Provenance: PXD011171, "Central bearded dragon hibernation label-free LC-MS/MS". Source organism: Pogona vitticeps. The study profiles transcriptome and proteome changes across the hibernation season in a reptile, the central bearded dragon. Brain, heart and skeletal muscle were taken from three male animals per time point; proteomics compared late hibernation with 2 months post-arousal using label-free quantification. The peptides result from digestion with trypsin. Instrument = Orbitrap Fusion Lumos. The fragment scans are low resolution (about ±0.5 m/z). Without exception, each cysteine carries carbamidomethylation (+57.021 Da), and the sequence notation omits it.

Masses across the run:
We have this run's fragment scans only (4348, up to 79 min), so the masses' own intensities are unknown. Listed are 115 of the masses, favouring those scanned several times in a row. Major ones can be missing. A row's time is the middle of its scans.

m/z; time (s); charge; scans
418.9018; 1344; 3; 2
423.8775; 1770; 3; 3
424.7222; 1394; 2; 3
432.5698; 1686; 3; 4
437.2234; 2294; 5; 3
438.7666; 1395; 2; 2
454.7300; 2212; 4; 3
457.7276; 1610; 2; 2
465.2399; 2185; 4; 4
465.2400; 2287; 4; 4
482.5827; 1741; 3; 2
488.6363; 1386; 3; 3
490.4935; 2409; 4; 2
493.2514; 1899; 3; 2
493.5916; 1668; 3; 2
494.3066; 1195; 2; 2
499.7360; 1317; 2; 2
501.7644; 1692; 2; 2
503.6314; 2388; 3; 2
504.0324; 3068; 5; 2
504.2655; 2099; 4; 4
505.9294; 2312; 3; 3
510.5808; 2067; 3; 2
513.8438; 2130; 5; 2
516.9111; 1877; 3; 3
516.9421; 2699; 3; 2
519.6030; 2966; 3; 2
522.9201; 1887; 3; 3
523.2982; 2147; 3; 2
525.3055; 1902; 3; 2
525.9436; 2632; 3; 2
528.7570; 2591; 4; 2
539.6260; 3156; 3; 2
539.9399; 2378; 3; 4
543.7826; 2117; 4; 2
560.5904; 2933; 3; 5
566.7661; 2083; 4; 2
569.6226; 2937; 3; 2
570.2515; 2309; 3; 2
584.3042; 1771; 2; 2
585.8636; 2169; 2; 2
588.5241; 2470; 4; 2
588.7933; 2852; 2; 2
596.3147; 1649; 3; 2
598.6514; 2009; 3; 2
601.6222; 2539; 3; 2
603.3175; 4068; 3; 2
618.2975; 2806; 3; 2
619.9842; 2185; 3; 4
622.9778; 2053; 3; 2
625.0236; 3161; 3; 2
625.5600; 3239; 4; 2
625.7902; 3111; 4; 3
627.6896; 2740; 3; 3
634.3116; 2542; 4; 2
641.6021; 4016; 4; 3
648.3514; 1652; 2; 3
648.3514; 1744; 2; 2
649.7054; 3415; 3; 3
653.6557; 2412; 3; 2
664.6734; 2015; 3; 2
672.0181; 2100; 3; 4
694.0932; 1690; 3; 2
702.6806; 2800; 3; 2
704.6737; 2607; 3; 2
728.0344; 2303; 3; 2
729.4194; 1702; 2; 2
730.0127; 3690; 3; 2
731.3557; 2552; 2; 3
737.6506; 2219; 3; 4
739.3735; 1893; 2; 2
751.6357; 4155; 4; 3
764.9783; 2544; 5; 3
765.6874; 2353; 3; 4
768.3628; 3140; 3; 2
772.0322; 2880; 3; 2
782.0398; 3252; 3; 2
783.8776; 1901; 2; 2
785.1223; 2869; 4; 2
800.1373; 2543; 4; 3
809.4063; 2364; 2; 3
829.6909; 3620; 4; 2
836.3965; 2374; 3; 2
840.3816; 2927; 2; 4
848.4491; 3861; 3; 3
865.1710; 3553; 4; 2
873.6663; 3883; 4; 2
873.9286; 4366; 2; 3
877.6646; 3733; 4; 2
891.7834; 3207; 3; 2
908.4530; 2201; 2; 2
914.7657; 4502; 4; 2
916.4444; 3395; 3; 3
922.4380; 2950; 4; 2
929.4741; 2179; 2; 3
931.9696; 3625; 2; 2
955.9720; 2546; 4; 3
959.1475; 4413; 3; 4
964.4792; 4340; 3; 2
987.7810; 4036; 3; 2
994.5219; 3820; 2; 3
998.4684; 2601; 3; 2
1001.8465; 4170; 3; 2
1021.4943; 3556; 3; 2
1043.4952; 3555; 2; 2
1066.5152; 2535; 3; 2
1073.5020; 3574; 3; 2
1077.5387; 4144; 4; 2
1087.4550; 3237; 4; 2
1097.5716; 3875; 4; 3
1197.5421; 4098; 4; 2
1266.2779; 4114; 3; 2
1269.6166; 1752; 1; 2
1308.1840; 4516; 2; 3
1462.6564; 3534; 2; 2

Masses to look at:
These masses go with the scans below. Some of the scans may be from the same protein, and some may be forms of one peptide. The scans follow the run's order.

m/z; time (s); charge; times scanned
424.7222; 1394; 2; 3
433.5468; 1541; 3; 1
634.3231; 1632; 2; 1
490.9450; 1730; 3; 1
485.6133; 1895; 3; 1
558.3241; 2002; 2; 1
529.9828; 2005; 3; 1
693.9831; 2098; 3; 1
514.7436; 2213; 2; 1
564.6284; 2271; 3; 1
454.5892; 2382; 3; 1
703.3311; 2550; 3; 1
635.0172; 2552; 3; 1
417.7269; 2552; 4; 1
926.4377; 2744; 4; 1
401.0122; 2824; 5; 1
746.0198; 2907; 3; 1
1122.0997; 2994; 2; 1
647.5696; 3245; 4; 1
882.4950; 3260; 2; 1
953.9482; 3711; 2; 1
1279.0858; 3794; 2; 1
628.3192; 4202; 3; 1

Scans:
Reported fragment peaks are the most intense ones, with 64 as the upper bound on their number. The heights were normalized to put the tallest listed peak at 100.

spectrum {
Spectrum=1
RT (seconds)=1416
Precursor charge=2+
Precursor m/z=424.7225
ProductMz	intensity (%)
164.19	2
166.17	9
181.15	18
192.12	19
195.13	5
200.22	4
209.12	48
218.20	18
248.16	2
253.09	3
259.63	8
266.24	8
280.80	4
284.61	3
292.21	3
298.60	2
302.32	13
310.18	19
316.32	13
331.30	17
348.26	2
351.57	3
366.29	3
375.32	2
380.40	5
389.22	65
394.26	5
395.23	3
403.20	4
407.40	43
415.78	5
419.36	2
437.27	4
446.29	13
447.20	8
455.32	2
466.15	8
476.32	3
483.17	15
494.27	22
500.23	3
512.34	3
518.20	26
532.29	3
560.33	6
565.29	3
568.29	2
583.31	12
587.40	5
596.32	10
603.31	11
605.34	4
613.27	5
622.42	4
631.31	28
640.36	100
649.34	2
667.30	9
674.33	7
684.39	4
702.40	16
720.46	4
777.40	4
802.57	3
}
Labelled peaks:
ion	m/z
y6	640.36
y7^2	389.22
b2	209.12
b6	631.31
b5	518.20
b2-17	192.12
a2	181.15
y2	218.20
y3	331.30
b7	702.40
y4	446.29
b6^2	316.32
y5	583.31
a6	603.31
b5^2	259.63
b3	266.24
a7	674.33
prec-18^2	415.78
b6-18	613.27
y7	777.40
b4	403.20
y6-18	622.42
y2-18	200.22
b7-18	684.39
b5-18	500.23
y5-18	565.29
y5^2	292.21
b3-18	248.16
Top hit: AHGHDLAK
Probability: 99%
From: Cytochrome c oxidase subunit 4 (COX4I1, A0ABM5EUH3)

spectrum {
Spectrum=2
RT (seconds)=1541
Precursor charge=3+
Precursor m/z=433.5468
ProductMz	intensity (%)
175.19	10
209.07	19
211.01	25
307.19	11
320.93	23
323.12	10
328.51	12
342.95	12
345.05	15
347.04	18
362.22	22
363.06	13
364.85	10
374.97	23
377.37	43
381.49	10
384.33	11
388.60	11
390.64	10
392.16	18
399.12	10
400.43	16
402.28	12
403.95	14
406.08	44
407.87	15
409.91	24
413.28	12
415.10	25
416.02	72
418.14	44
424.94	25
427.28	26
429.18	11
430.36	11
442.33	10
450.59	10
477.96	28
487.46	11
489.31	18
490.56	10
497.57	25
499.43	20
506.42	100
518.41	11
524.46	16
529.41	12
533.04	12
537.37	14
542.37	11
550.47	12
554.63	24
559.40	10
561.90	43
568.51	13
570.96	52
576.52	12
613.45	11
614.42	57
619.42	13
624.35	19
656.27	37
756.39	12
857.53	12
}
Labelled peaks:
ion	m/z
y9^2	506.42
y11^2	614.42
y10^2	570.96
y3	406.08
y8^2	477.96
b4	345.05
y5	619.42
y6	756.39
y7	857.53
y2	307.19
y7^2	429.18
b5	442.33
Top hit: ASEGPTHRGVCK
Probability: 99%
From: Calcium-regulated heat-stable protein 1 (CARHSP1, A0A6J0UU72)

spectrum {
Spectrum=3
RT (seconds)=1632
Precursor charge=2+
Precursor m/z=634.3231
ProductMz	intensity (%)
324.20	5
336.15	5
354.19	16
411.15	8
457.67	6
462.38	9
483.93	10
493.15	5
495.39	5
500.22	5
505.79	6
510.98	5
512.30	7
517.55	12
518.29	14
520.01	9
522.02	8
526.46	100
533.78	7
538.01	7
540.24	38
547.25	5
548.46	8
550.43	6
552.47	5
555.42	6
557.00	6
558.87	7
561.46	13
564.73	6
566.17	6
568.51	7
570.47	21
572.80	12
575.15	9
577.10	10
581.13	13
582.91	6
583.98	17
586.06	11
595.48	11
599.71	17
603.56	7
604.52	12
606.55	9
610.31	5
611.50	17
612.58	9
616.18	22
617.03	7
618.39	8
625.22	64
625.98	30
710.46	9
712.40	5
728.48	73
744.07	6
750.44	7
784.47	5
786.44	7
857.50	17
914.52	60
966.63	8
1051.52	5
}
Labelled peaks:
ion	m/z
y10^2	526.46
y7	728.48
prec-18^2	625.22
y9	914.52
b5	540.24
y8	857.50
y11^2	583.98
b3	354.19
y5	518.29
b11^2	561.46
y7-18	710.46
b4	411.15
a5	512.30
b7	750.44
y5-18	500.22
y10	1051.52
b3-18	336.15
Top hit: TDHGEPIGRGTK
Probability: 99%
From: Heat shock protein HSP 90-beta (HSP90AB1, A0ABM5FQZ9)

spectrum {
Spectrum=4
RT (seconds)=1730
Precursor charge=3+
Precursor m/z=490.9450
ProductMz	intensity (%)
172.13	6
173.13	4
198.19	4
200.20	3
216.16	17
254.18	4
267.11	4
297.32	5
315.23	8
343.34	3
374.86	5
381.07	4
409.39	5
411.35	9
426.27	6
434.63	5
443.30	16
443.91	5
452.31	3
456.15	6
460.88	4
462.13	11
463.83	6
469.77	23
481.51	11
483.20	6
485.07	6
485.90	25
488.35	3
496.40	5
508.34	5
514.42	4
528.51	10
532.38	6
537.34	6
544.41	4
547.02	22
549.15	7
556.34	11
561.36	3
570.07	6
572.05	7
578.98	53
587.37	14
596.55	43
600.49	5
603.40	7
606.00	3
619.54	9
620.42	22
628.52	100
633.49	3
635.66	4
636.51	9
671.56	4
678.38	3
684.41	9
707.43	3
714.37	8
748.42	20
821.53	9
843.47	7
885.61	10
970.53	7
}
Labelled peaks:
ion	m/z
y11^2	628.52
y10^2	578.98
y5	620.42
y6	748.42
b2	216.16
y7^2	443.30
b9^2 or y12^3	462.13
y9^2	528.51
y7	885.61
y11-18^2	619.54
b3	315.23
b8^2	426.27
y6^2	374.86
b2-18	198.19
Top hit: SKVTAVHKANIM[+15.9949]R
Probability: 99%
From: Isocitrate dehydrogenase [NAD] subunit, mitochondrial (IDH3A, A0A6J0T351)

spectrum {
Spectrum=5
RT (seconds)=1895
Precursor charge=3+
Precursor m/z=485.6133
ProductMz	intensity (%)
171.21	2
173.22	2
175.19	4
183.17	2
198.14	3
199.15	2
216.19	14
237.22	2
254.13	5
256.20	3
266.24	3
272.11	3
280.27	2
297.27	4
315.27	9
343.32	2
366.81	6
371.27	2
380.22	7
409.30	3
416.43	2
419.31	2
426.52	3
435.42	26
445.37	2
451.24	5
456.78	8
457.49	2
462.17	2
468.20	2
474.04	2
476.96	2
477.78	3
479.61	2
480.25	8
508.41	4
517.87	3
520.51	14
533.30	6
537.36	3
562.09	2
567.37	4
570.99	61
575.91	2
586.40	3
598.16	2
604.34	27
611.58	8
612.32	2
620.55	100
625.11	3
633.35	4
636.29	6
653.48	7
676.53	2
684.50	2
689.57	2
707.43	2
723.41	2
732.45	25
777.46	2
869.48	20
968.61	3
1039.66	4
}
Relative to scan 4, this peptide measures about 16.00 Da lighter. Recurring here: scan 4's b2 and b3. Moved by the same mass, divided by the ion's charge: scan 4's y5 to 604.34, y6 to 732.45, y6^2 to 366.81, y7 to 869.48, y7^2 to 435.42.
Labelled peaks:
ion	m/z
y11^2	620.55
y10^2	570.99
y5	604.34
y7^2	435.42
y6	732.45
y7	869.48
b2	216.19
y9^2	520.51
b3	315.27
y6^2	366.81
y4	533.30
y9	1039.66
y1	175.19
b3-18	297.27
y8	968.61
b2-18	198.14
b7	723.41
y12^2	684.50
Top hit: SKVTAVHKANIMR
Probability: 99%
From: Isocitrate dehydrogenase [NAD] subunit, mitochondrial (IDH3A, A0A6J0T351)

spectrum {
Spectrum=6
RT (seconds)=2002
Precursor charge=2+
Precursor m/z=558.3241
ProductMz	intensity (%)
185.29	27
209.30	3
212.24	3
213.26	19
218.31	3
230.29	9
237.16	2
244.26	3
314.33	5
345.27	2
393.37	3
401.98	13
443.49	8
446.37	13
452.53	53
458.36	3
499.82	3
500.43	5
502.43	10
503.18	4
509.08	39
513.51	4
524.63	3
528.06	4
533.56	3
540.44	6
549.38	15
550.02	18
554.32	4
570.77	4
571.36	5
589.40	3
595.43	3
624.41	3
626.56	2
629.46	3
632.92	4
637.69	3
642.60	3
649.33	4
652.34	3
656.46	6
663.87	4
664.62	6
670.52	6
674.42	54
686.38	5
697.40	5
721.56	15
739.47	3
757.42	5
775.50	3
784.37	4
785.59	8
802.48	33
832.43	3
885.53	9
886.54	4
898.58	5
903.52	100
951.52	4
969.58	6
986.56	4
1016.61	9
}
Labelled peaks:
ion	m/z
y9	903.52
y7	674.42
y9^2	452.53
y10^2	509.08
y8	802.48
a2	185.29
b2	213.26
prec-18^2	549.38
y8^2	401.98
y5	446.37
y10	1016.61
y9-18	885.53
y9-18^2	443.49
b5-17	540.44
y7-18	656.46
b10	969.58
b6	670.52
b9	898.58
b10-18	951.52
y2	218.31
Top hit: VLTKDLGGNAK
Probability: 99%
From: Isocitrate dehydrogenase [NAD] subunit, mitochondrial (IDH3A, A0A6J0T351)

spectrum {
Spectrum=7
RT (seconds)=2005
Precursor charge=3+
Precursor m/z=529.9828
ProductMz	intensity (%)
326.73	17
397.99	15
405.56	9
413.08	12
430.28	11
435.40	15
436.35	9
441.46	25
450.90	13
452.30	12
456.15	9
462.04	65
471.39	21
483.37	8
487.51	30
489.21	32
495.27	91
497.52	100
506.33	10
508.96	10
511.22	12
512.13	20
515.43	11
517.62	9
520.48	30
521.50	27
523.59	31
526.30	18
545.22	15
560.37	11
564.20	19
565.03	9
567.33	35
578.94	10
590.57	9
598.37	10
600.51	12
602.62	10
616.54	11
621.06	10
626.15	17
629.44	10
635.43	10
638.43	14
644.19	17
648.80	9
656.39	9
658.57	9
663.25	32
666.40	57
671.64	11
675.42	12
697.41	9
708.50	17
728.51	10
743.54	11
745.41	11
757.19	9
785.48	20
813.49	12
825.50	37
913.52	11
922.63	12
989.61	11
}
Labelled peaks:
ion	m/z
b9^2	495.27
y8^2	462.04
b6	666.40
y7	825.50
b5	567.33
y4	471.39
y8	922.63
y9^2	511.22
b9	989.61
y6	728.51
Top hit: IRAPEVPPEKPARK
Probability: 90%
From: Titin (TTN, A0ABM5EUM0)

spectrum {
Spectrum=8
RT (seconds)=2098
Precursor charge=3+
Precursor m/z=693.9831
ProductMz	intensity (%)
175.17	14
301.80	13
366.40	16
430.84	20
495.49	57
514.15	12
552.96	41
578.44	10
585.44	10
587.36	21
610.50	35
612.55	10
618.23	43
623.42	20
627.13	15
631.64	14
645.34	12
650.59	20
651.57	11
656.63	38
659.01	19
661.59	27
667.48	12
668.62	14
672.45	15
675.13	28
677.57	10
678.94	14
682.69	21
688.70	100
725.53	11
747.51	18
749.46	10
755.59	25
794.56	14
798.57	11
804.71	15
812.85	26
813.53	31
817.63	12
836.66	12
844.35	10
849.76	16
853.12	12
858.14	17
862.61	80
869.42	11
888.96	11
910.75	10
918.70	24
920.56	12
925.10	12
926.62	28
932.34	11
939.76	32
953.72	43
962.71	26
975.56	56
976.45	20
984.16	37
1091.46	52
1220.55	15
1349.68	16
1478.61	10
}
Labelled peaks:
ion	m/z
y8^2	495.49
b9	1091.46
b16^2	953.72
y9^2	552.96
y16^3	656.63
y16^2	984.16
y10^2	610.50
b11^2	675.13
y7^2	430.84
y11-18^2	659.01
y6^2	366.40
b11	1349.68
b10	1220.55
y1	175.17
y5^2	301.80
b15^2	888.96
b7-17	844.35
y14^3	578.44
b12	1478.61
Top hit: LAYQRNDDDEEEAARER
Probability: 99%
From: Caldesmon isoform X1 (CALD1, A0A6J0V6C4)

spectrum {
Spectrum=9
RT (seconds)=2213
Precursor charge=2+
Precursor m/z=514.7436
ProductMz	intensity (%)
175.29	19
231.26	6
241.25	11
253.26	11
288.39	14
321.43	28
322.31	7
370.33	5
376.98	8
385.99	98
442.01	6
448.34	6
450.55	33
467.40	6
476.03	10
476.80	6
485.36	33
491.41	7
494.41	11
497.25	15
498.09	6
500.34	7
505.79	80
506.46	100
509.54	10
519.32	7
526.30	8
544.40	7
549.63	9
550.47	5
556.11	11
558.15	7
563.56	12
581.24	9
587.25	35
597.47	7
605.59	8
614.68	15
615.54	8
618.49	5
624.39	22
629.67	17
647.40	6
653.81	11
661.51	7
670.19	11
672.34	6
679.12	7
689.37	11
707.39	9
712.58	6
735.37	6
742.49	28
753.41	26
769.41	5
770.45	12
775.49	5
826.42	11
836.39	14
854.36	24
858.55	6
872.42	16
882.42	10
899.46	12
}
Labelled peaks: no ion series assigned
Top hit: none found

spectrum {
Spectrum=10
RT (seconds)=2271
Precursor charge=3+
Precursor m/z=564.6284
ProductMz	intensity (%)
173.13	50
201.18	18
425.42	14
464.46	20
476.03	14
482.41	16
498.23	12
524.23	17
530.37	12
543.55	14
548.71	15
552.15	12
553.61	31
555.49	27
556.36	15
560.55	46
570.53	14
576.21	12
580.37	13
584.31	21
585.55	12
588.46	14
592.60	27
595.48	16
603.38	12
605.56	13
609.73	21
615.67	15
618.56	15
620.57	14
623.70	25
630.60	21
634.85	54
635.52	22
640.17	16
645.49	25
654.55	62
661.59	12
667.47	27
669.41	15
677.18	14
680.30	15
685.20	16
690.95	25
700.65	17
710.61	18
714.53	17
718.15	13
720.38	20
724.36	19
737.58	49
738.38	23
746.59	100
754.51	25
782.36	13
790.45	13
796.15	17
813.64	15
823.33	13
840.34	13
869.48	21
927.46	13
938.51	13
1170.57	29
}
Labelled peaks:
ion	m/z
y14^2	746.59
y12^2	654.55
a2	173.13
y14-18^2 or y7-17	737.58
y5	553.61
y11	1170.57
y6	667.47
y7	754.51
y8	869.48
y4-18	464.46
b7	724.36
b2	201.18
y15^2	796.15
y4	482.41
b11^2	570.53
b8	823.33
b9	938.51
y14^3	498.23
Top hit: TVAIHSDVDSNAVHVK
Probability: 99%
From: Propionyl-CoA carboxylase alpha chain, mitochondrial (PCCA, A0ABM5FZB9)

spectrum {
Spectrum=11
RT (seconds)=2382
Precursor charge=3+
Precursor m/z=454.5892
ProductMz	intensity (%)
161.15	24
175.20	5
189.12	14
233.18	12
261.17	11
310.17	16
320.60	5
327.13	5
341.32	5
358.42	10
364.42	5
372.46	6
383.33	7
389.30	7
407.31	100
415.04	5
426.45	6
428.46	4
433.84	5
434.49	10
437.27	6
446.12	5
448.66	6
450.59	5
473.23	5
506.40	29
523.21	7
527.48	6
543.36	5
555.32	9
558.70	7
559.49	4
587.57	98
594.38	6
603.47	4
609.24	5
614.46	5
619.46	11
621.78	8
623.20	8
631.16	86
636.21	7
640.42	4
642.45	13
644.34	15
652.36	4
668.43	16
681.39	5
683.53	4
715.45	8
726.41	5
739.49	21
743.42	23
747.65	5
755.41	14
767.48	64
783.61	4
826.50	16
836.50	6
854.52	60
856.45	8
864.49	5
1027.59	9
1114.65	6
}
Labelled peaks:
ion	m/z
y3	407.31
y11^2	587.57
y12^2	631.16
y4	506.40
a2	161.15
b8	743.42
y2	310.17
b7	644.34
b2	189.12
y5	619.46
b9	856.45
y3-18	389.30
b8^2	372.46
b8-17	726.41
b5	473.23
Top hit: TSGARGNVIVPYK
Probability: 99%
From: Sodium/calcium exchanger 1 isoform X1 (SLC8A1, A0A6J0TS78)

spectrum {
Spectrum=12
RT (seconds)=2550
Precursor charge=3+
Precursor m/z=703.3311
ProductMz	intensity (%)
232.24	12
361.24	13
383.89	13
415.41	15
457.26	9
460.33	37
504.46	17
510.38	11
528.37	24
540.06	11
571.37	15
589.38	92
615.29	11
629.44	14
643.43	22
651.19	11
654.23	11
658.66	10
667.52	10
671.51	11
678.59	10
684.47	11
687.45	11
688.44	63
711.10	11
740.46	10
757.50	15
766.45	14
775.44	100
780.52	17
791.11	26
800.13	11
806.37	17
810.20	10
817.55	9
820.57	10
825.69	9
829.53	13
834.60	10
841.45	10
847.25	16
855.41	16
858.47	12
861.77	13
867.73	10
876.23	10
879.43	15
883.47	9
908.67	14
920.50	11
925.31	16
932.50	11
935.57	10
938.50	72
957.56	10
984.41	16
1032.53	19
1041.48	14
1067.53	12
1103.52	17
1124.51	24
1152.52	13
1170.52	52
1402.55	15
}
Labelled peaks:
ion	m/z
y7	775.44
y5	589.38
y8	938.50
y6	688.44
b11	1170.52
y4	460.33
y14^2	791.11
b5	528.37
y10	1124.51
b8	855.41
b9	984.41
y5-18	571.37
b10	1041.48
y3	361.24
b11-18	1152.52
y9	1067.53
y2	232.24
y8-18	920.50
b5-18	510.38
b13^2	711.10
b7	740.46
y15^2	841.45
b12^2	667.52
Top hit: IKNATPDDEGEYSVEVEGR
Probability: 99%
From: Titin (TTN, A0ABM5EUM0)

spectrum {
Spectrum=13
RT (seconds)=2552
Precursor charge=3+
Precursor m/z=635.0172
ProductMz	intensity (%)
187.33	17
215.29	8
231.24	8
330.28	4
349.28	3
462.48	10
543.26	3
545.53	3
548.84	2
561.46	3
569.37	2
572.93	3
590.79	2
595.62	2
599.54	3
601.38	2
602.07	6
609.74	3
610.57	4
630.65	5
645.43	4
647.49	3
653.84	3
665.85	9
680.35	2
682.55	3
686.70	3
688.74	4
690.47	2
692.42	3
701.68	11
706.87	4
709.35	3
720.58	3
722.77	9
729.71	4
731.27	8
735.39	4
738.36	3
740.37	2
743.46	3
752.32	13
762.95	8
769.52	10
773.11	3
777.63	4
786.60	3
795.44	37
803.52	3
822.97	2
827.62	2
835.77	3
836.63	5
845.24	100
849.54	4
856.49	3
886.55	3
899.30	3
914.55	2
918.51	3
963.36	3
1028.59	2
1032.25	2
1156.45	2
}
Labelled peaks:
ion	m/z
y15^2	845.24
y14^2	795.44
a2 or y3^2	187.33
y13^2	752.32
y12^2	701.68
y11^2	665.85
b2	215.29
y10^2	602.07
Top hit: TIVSTAQITQTTQRQAR
Probability: 90%
From: Titin (TTN, A0ABM5EUM0)

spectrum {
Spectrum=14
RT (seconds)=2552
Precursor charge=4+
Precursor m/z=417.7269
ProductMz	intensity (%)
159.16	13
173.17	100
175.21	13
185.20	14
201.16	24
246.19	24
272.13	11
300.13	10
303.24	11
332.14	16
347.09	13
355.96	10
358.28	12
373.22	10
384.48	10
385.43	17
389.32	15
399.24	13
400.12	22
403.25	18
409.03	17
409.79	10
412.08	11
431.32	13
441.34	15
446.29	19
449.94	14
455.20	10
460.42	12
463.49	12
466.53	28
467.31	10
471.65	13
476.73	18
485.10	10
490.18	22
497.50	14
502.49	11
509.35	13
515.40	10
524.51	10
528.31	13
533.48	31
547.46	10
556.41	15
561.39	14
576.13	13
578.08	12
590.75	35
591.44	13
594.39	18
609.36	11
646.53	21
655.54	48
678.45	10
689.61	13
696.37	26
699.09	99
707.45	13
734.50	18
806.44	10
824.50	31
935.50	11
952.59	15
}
Labelled peaks:
ion	m/z
a2	173.17
y12^2	699.09
y11^2	655.54
y10^2	590.75
y9^2	533.48
y7	824.50
y6	696.37
b2	201.16
y2	246.19
y4	446.29
y8^2	476.73
y13^2	734.50
y8	952.59
b3	272.13
y5	609.36
Top hit: SLASEDIKKSYAEVK
Probability: 99%
From: Titin (TTN, A0ABM5EUM0)

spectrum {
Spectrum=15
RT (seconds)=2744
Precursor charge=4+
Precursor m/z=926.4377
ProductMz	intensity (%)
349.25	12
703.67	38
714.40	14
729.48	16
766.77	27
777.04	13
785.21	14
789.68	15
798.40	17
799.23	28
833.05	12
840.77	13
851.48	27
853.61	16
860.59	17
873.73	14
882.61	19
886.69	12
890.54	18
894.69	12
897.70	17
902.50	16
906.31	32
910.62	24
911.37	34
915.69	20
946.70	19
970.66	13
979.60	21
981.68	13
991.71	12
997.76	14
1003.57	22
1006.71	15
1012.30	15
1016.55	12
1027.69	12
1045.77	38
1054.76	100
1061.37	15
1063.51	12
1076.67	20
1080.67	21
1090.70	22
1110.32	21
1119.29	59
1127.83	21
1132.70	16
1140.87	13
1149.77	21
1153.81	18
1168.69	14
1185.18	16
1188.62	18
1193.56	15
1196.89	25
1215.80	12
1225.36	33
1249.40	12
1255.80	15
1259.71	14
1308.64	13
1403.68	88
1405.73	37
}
Labelled peaks: no ion series assigned
Top hit: no peptide assigned

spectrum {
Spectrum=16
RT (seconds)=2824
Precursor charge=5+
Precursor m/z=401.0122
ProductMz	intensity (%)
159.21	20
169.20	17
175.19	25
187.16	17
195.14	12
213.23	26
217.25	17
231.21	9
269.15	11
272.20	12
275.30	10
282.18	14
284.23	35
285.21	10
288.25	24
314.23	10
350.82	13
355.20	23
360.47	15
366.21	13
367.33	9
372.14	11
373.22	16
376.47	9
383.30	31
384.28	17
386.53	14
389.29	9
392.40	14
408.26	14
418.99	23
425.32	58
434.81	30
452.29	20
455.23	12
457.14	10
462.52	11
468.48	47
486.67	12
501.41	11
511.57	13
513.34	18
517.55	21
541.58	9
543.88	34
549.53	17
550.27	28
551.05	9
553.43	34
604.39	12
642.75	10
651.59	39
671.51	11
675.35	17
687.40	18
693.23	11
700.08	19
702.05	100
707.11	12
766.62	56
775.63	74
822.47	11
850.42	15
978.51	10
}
Labelled peaks:
ion	m/z
y12^2	702.05
y13^2	775.63
y3	425.32
y13-18^2	766.62
y12^3	468.48
y11^2 or b13^2	651.59
b3	284.23
y4	553.43
y11^3	434.81
y3^2	213.23
y1	175.19
y2	288.25
b4	355.20
b5	452.29
a2	159.21
b2	187.16
y3-17	408.26
y5^2 or b7^2	350.82
Top hit: ADPAPFTSDRGSVFKHLR
Probability: 99%
From: Natriuretic peptides A-like (LOC110073098, A0A6J0SRV1)

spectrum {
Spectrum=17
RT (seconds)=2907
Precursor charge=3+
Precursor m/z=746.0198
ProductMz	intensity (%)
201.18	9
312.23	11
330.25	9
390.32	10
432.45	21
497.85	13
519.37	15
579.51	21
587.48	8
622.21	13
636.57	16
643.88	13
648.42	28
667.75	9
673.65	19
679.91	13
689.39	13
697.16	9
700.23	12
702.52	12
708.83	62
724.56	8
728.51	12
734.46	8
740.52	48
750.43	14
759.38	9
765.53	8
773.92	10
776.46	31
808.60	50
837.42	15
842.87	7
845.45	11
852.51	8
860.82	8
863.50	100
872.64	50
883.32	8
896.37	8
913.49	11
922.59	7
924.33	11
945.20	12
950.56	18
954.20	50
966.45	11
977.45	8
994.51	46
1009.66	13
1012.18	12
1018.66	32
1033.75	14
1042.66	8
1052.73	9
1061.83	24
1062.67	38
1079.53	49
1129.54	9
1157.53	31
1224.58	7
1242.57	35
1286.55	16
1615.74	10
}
Labelled peaks:
ion	m/z
y7	863.50
y15^2	954.20
y14^2	872.64
y13^2	808.60
b9	1079.53
y8	994.51
b10	1242.57
y16^2	1018.66
y9	1157.53
y6	776.46
y5	648.42
y9^2	579.51
y7^2	432.45
b8	950.56
y10	1286.55
y15^3	636.57
y4	519.37
b7	837.42
y8^2	497.85
y10^2	643.88
b10^2	622.21
y16-18^2	1009.66
y15-18^2	945.20
y11^2	700.23
b15^2	924.33
b3-18	312.23
y7-18	845.45
y13	1615.74
y3	390.32
y6-17	759.38
b2	201.18
b3	330.25
y8-17	977.45
b10-18	1224.58
a8	922.59
Top hit: LSEYKSELEYMSQEEKSR
Probability: 99%
From: Titin (TTN, A0ABM5EUM0)

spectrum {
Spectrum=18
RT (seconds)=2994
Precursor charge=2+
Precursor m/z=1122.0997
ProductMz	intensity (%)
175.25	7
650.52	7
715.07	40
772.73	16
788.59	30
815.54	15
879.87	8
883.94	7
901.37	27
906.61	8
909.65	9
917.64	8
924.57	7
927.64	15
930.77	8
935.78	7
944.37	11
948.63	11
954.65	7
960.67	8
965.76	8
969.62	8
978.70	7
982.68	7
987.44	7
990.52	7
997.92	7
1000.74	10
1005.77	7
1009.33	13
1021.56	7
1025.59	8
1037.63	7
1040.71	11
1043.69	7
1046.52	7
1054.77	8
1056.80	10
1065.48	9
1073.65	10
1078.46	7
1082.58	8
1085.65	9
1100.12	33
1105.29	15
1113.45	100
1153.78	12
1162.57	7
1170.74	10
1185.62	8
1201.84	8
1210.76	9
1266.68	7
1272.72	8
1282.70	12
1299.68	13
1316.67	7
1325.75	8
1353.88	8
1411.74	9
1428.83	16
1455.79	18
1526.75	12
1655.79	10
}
Labelled peaks:
ion	m/z
prec-18^2	1113.45
y12^2	715.07
y7	788.59
y15^2	901.37
b12	1455.79
y13^2	772.73
y12	1428.83
b7	815.54
y17^2	1009.33
y11 or b11	1299.68
y13-17	1526.75
b11-17 or y11-17	1282.70
y10-17	1153.78
y9-17	1040.71
b8 or y8	944.37
b9	1073.65
y14-17	1655.79
y10	1170.74
y12-17	1411.74
y18^2	1065.48
y16^2	965.76
y1	175.25
Top hit: ILSEKEDEELLRPVTTSQR
Probability: 99%
From: Titin (TTN, A0ABM5EUM0)

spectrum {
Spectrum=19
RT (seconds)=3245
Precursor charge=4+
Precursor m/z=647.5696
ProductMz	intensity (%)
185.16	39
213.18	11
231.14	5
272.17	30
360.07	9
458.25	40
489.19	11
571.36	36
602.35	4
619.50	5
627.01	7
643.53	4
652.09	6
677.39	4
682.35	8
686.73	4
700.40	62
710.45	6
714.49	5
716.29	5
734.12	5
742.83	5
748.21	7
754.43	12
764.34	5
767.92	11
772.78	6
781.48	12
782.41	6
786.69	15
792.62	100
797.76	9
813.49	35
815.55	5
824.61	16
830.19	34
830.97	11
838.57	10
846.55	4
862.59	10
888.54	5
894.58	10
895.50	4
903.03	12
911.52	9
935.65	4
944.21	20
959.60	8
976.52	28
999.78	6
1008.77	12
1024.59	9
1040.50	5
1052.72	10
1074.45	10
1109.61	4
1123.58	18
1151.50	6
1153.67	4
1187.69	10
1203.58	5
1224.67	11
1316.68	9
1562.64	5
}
Labelled peaks:
ion	m/z
y19^3	792.62
y6	700.40
y4	458.25
a2	185.16
y5	571.36
y7	813.49
y20^3	830.19
y2	272.17
y8	976.52
y15^2	944.21
y9	1123.58
y16^2	1008.77
y18^3	754.43
b2	213.18
b12^3 or y8^2	489.19
y10	1224.67
y14^2	862.59
b11^2 or y6-18	682.35
y12^2	734.12
Top hit: VIDDEEYEKNKTFYIEIGEPR
Probability: 99%
From: Sodium/calcium exchanger 1 isoform X1 (SLC8A1, A0A6J0TS78)

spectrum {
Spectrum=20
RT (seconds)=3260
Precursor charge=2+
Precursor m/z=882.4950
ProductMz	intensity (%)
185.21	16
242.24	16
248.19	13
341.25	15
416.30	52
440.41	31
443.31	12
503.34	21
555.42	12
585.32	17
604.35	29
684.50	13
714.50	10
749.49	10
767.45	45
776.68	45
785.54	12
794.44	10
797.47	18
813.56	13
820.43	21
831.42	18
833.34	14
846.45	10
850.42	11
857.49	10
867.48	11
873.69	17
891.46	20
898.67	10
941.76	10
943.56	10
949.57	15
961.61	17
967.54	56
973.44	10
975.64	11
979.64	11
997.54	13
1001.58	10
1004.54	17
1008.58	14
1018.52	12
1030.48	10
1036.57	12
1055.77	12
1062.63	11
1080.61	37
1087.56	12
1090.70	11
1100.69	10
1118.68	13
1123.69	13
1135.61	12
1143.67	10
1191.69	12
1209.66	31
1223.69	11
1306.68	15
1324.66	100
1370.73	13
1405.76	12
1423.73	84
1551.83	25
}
Labelled peaks:
ion	m/z
y12	1324.66
y13	1423.73
y9	967.54
y4	416.30
y14^2	776.68
y7	767.45
y10	1080.61
y11	1209.66
b4	440.41
y6	604.35
y14	1551.83
y5	503.34
b7	797.47
prec-18^2	873.69
a2	185.21
y9-18	949.57
b3	341.25
y12-18	1306.68
b9	997.54
b6	684.50
y2	248.19
y13-18	1405.76
b5	555.42
y11-18	1191.69
b8-17	867.48
y10-18	1062.63
b9-18	979.64
y7-18	749.49
b10-17	1143.67
Top hit: VLKVDELSLYTSPATK
Probability: 99%
From: MICOS complex subunit (APOO, A0A6J0TCS8)

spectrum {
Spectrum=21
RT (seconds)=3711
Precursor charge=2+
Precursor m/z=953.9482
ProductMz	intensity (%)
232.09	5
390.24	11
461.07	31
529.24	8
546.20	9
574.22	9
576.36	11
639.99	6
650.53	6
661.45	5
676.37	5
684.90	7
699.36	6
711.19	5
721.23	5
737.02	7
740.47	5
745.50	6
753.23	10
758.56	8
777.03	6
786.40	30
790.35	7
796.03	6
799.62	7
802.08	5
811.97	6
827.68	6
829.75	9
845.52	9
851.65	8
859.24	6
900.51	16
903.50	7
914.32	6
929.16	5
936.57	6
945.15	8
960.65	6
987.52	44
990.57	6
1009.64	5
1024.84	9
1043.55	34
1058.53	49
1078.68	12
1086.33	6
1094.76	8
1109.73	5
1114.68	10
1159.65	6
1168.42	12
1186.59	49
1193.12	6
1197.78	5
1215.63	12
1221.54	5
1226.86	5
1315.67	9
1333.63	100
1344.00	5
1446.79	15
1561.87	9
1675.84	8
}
Labelled peaks:
ion	m/z
y11	1333.63
y9	1058.53
y10	1186.59
y8	987.52
b4	461.07
y6	786.40
y7	900.51
y12	1446.79
y3	390.24
y4	576.36
y13	1561.87
a5	546.20
y11-18	1315.67
b5	574.22
y14	1675.84
prec-18^2	945.15
b8-17	903.50
b9-17	990.57
b6	721.23
b2	232.09
Top hit: CANDIFQASNPLWQSR
Probability: 99%
From: Tripartite motif-containing protein 54 (TRIM54, A0A6J0V045)

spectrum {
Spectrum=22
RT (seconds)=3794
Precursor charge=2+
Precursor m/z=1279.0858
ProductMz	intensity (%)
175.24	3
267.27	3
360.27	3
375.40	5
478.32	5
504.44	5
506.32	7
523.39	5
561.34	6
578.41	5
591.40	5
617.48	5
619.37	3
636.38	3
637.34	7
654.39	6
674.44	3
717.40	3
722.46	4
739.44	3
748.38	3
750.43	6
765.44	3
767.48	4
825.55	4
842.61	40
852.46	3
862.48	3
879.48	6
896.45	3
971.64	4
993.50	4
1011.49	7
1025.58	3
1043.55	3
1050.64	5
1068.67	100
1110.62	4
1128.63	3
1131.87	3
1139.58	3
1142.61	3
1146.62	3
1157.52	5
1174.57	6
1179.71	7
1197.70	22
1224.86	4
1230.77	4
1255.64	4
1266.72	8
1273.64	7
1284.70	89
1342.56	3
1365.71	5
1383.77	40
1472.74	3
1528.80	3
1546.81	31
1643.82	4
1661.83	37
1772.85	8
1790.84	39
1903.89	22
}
Labelled peaks:
ion	m/z
y9	1068.67
y11	1284.70
y7	842.61
y12	1383.77
y15	1790.84
y14	1661.83
y13	1546.81
y10	1197.70
y16	1903.89
y15-18	1772.85
y11-18	1266.72
b5-17	506.32
b6-17	637.34
b9	1011.49
b11	1273.64
y10-18	1179.71
b6	654.39
b7-17	750.43
b10	1174.57
b8-17	879.48
b5	523.39
y3	375.40
y9-18	1050.64
b10-17	1157.52
y12-18	1365.71
y5	617.48
y4	504.44
y14-18	1643.82
b11-18	1255.64
b9-18	993.50
y8	971.64
y7-17	825.55
b7	767.48
y13-18	1528.80
b8	896.45
a10	1146.62
a7	739.44
b13-17	1472.74
b6-18	636.38
a2	267.27
y1	175.24
b12-18	1342.56
Top hit: MYGGNMLEDYVSEPEPQLETVR
Probability: 99%
From: Alpha-2-macroglobulin-like (LOC110091340, A0ABM5FGL5)

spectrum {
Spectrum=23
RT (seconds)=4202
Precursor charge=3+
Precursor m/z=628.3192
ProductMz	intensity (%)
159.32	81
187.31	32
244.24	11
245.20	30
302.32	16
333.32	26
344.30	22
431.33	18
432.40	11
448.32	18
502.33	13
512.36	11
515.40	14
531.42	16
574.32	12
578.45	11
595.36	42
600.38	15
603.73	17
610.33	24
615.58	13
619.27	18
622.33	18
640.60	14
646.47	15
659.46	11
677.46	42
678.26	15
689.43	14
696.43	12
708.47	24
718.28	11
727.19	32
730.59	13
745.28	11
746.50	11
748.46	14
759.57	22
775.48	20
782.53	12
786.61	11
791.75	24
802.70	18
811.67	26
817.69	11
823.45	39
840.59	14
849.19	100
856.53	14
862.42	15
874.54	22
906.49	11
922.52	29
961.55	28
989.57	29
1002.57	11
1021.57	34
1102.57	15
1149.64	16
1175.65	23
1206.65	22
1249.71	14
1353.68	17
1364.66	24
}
Labelled peaks:
ion	m/z
y15^2	849.19
a2	159.32
y5	595.36
y12^2 or b6	677.46
y7	823.45
y9	1021.57
b2	187.31
y13^2	727.19
y8	922.52
b9	961.55
y3	333.32
y6	708.47
y14^2	791.75
b11	1175.65
y11	1206.65
prec-18^3	622.33
y4	448.32
y12	1353.68
y11^2 or b16^3	603.73
b3	302.32
y10	1149.64
b8	862.42
a5 or y9-18^2	502.33
b5-18	512.36
b6-18	659.46
Top hit: SVDEVFGKVVDIFDKEG
Probability: 99%
From: UMP-CMP kinase (CMPK1, A0A6J0UY59)

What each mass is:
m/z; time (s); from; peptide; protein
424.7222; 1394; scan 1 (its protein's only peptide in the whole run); AHGHDLAK; COX4I1 (rests on one peptide)
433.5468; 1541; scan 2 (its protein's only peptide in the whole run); ASEGPTHRGVCK; CARHSP1 (rests on one peptide)
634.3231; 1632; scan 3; TDHGEPIGRGTK; HSP90AB1
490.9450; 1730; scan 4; SKVTAVHKANIM[+15.9949]R; IDH3A
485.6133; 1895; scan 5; SKVTAVHKANIMR; IDH3A
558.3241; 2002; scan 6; VLTKDLGGNAK; IDH3A
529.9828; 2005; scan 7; IRAPEVPPEKPARK; TTN
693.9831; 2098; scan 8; LAYQRNDDDEEEAARER; CALD1
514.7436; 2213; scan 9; unknown; -
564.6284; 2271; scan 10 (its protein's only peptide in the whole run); TVAIHSDVDSNAVHVK; PCCA (rests on one peptide)
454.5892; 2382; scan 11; TSGARGNVIVPYK; SLC8A1
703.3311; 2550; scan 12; IKNATPDDEGEYSVEVEGR; TTN
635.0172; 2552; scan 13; TIVSTAQITQTTQRQAR; TTN
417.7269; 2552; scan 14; SLASEDIKKSYAEVK; TTN
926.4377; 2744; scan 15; unknown; -
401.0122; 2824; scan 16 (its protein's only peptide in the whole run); ADPAPFTSDRGSVFKHLR; Natriuretic peptides A-like (A0A6J0SRV1) (rests on one peptide)
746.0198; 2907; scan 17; LSEYKSELEYMSQEEKSR; TTN
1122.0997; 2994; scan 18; ILSEKEDEELLRPVTTSQR; TTN
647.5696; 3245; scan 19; VIDDEEYEKNKTFYIEIGEPR; SLC8A1
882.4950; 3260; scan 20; VLKVDELSLYTSPATK; APOO
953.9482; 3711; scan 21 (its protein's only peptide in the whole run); CANDIFQASNPLWQSR; TRIM54 (rests on one peptide)
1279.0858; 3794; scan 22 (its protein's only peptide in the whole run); MYGGNMLEDYVSEPEPQLETVR; Alpha-2-macroglobulin-like (A0ABM5FGL5) (rests on one peptide)
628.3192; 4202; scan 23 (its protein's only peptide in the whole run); SVDEVFGKVVDIFDKEG; CMPK1 (rests on one peptide)

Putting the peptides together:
- Scans 4, 5 and 6: 2 peptides of Isocitrate dehydrogenase [NAD] subunit, mitochondrial (IDH3A, A0A6J0T351). These scans cover residues 192-204 and 339-349 of its 365 residues.
- Scans 7, 12, 13, 14, 17 and 18: 6 peptides of Titin (TTN, A0ABM5EUM0). These scans cover residues 207-223, 10325-10338, 13438-13456, 34272-34308 and 34930-34944 of its 35318 residues.
- Scans 11 and 19: 2 peptides of Sodium/calcium exchanger 1 isoform X1 (SLC8A1, A0A6J0TS78). These scans cover residues 559-571 and 606-626 of its 969 residues.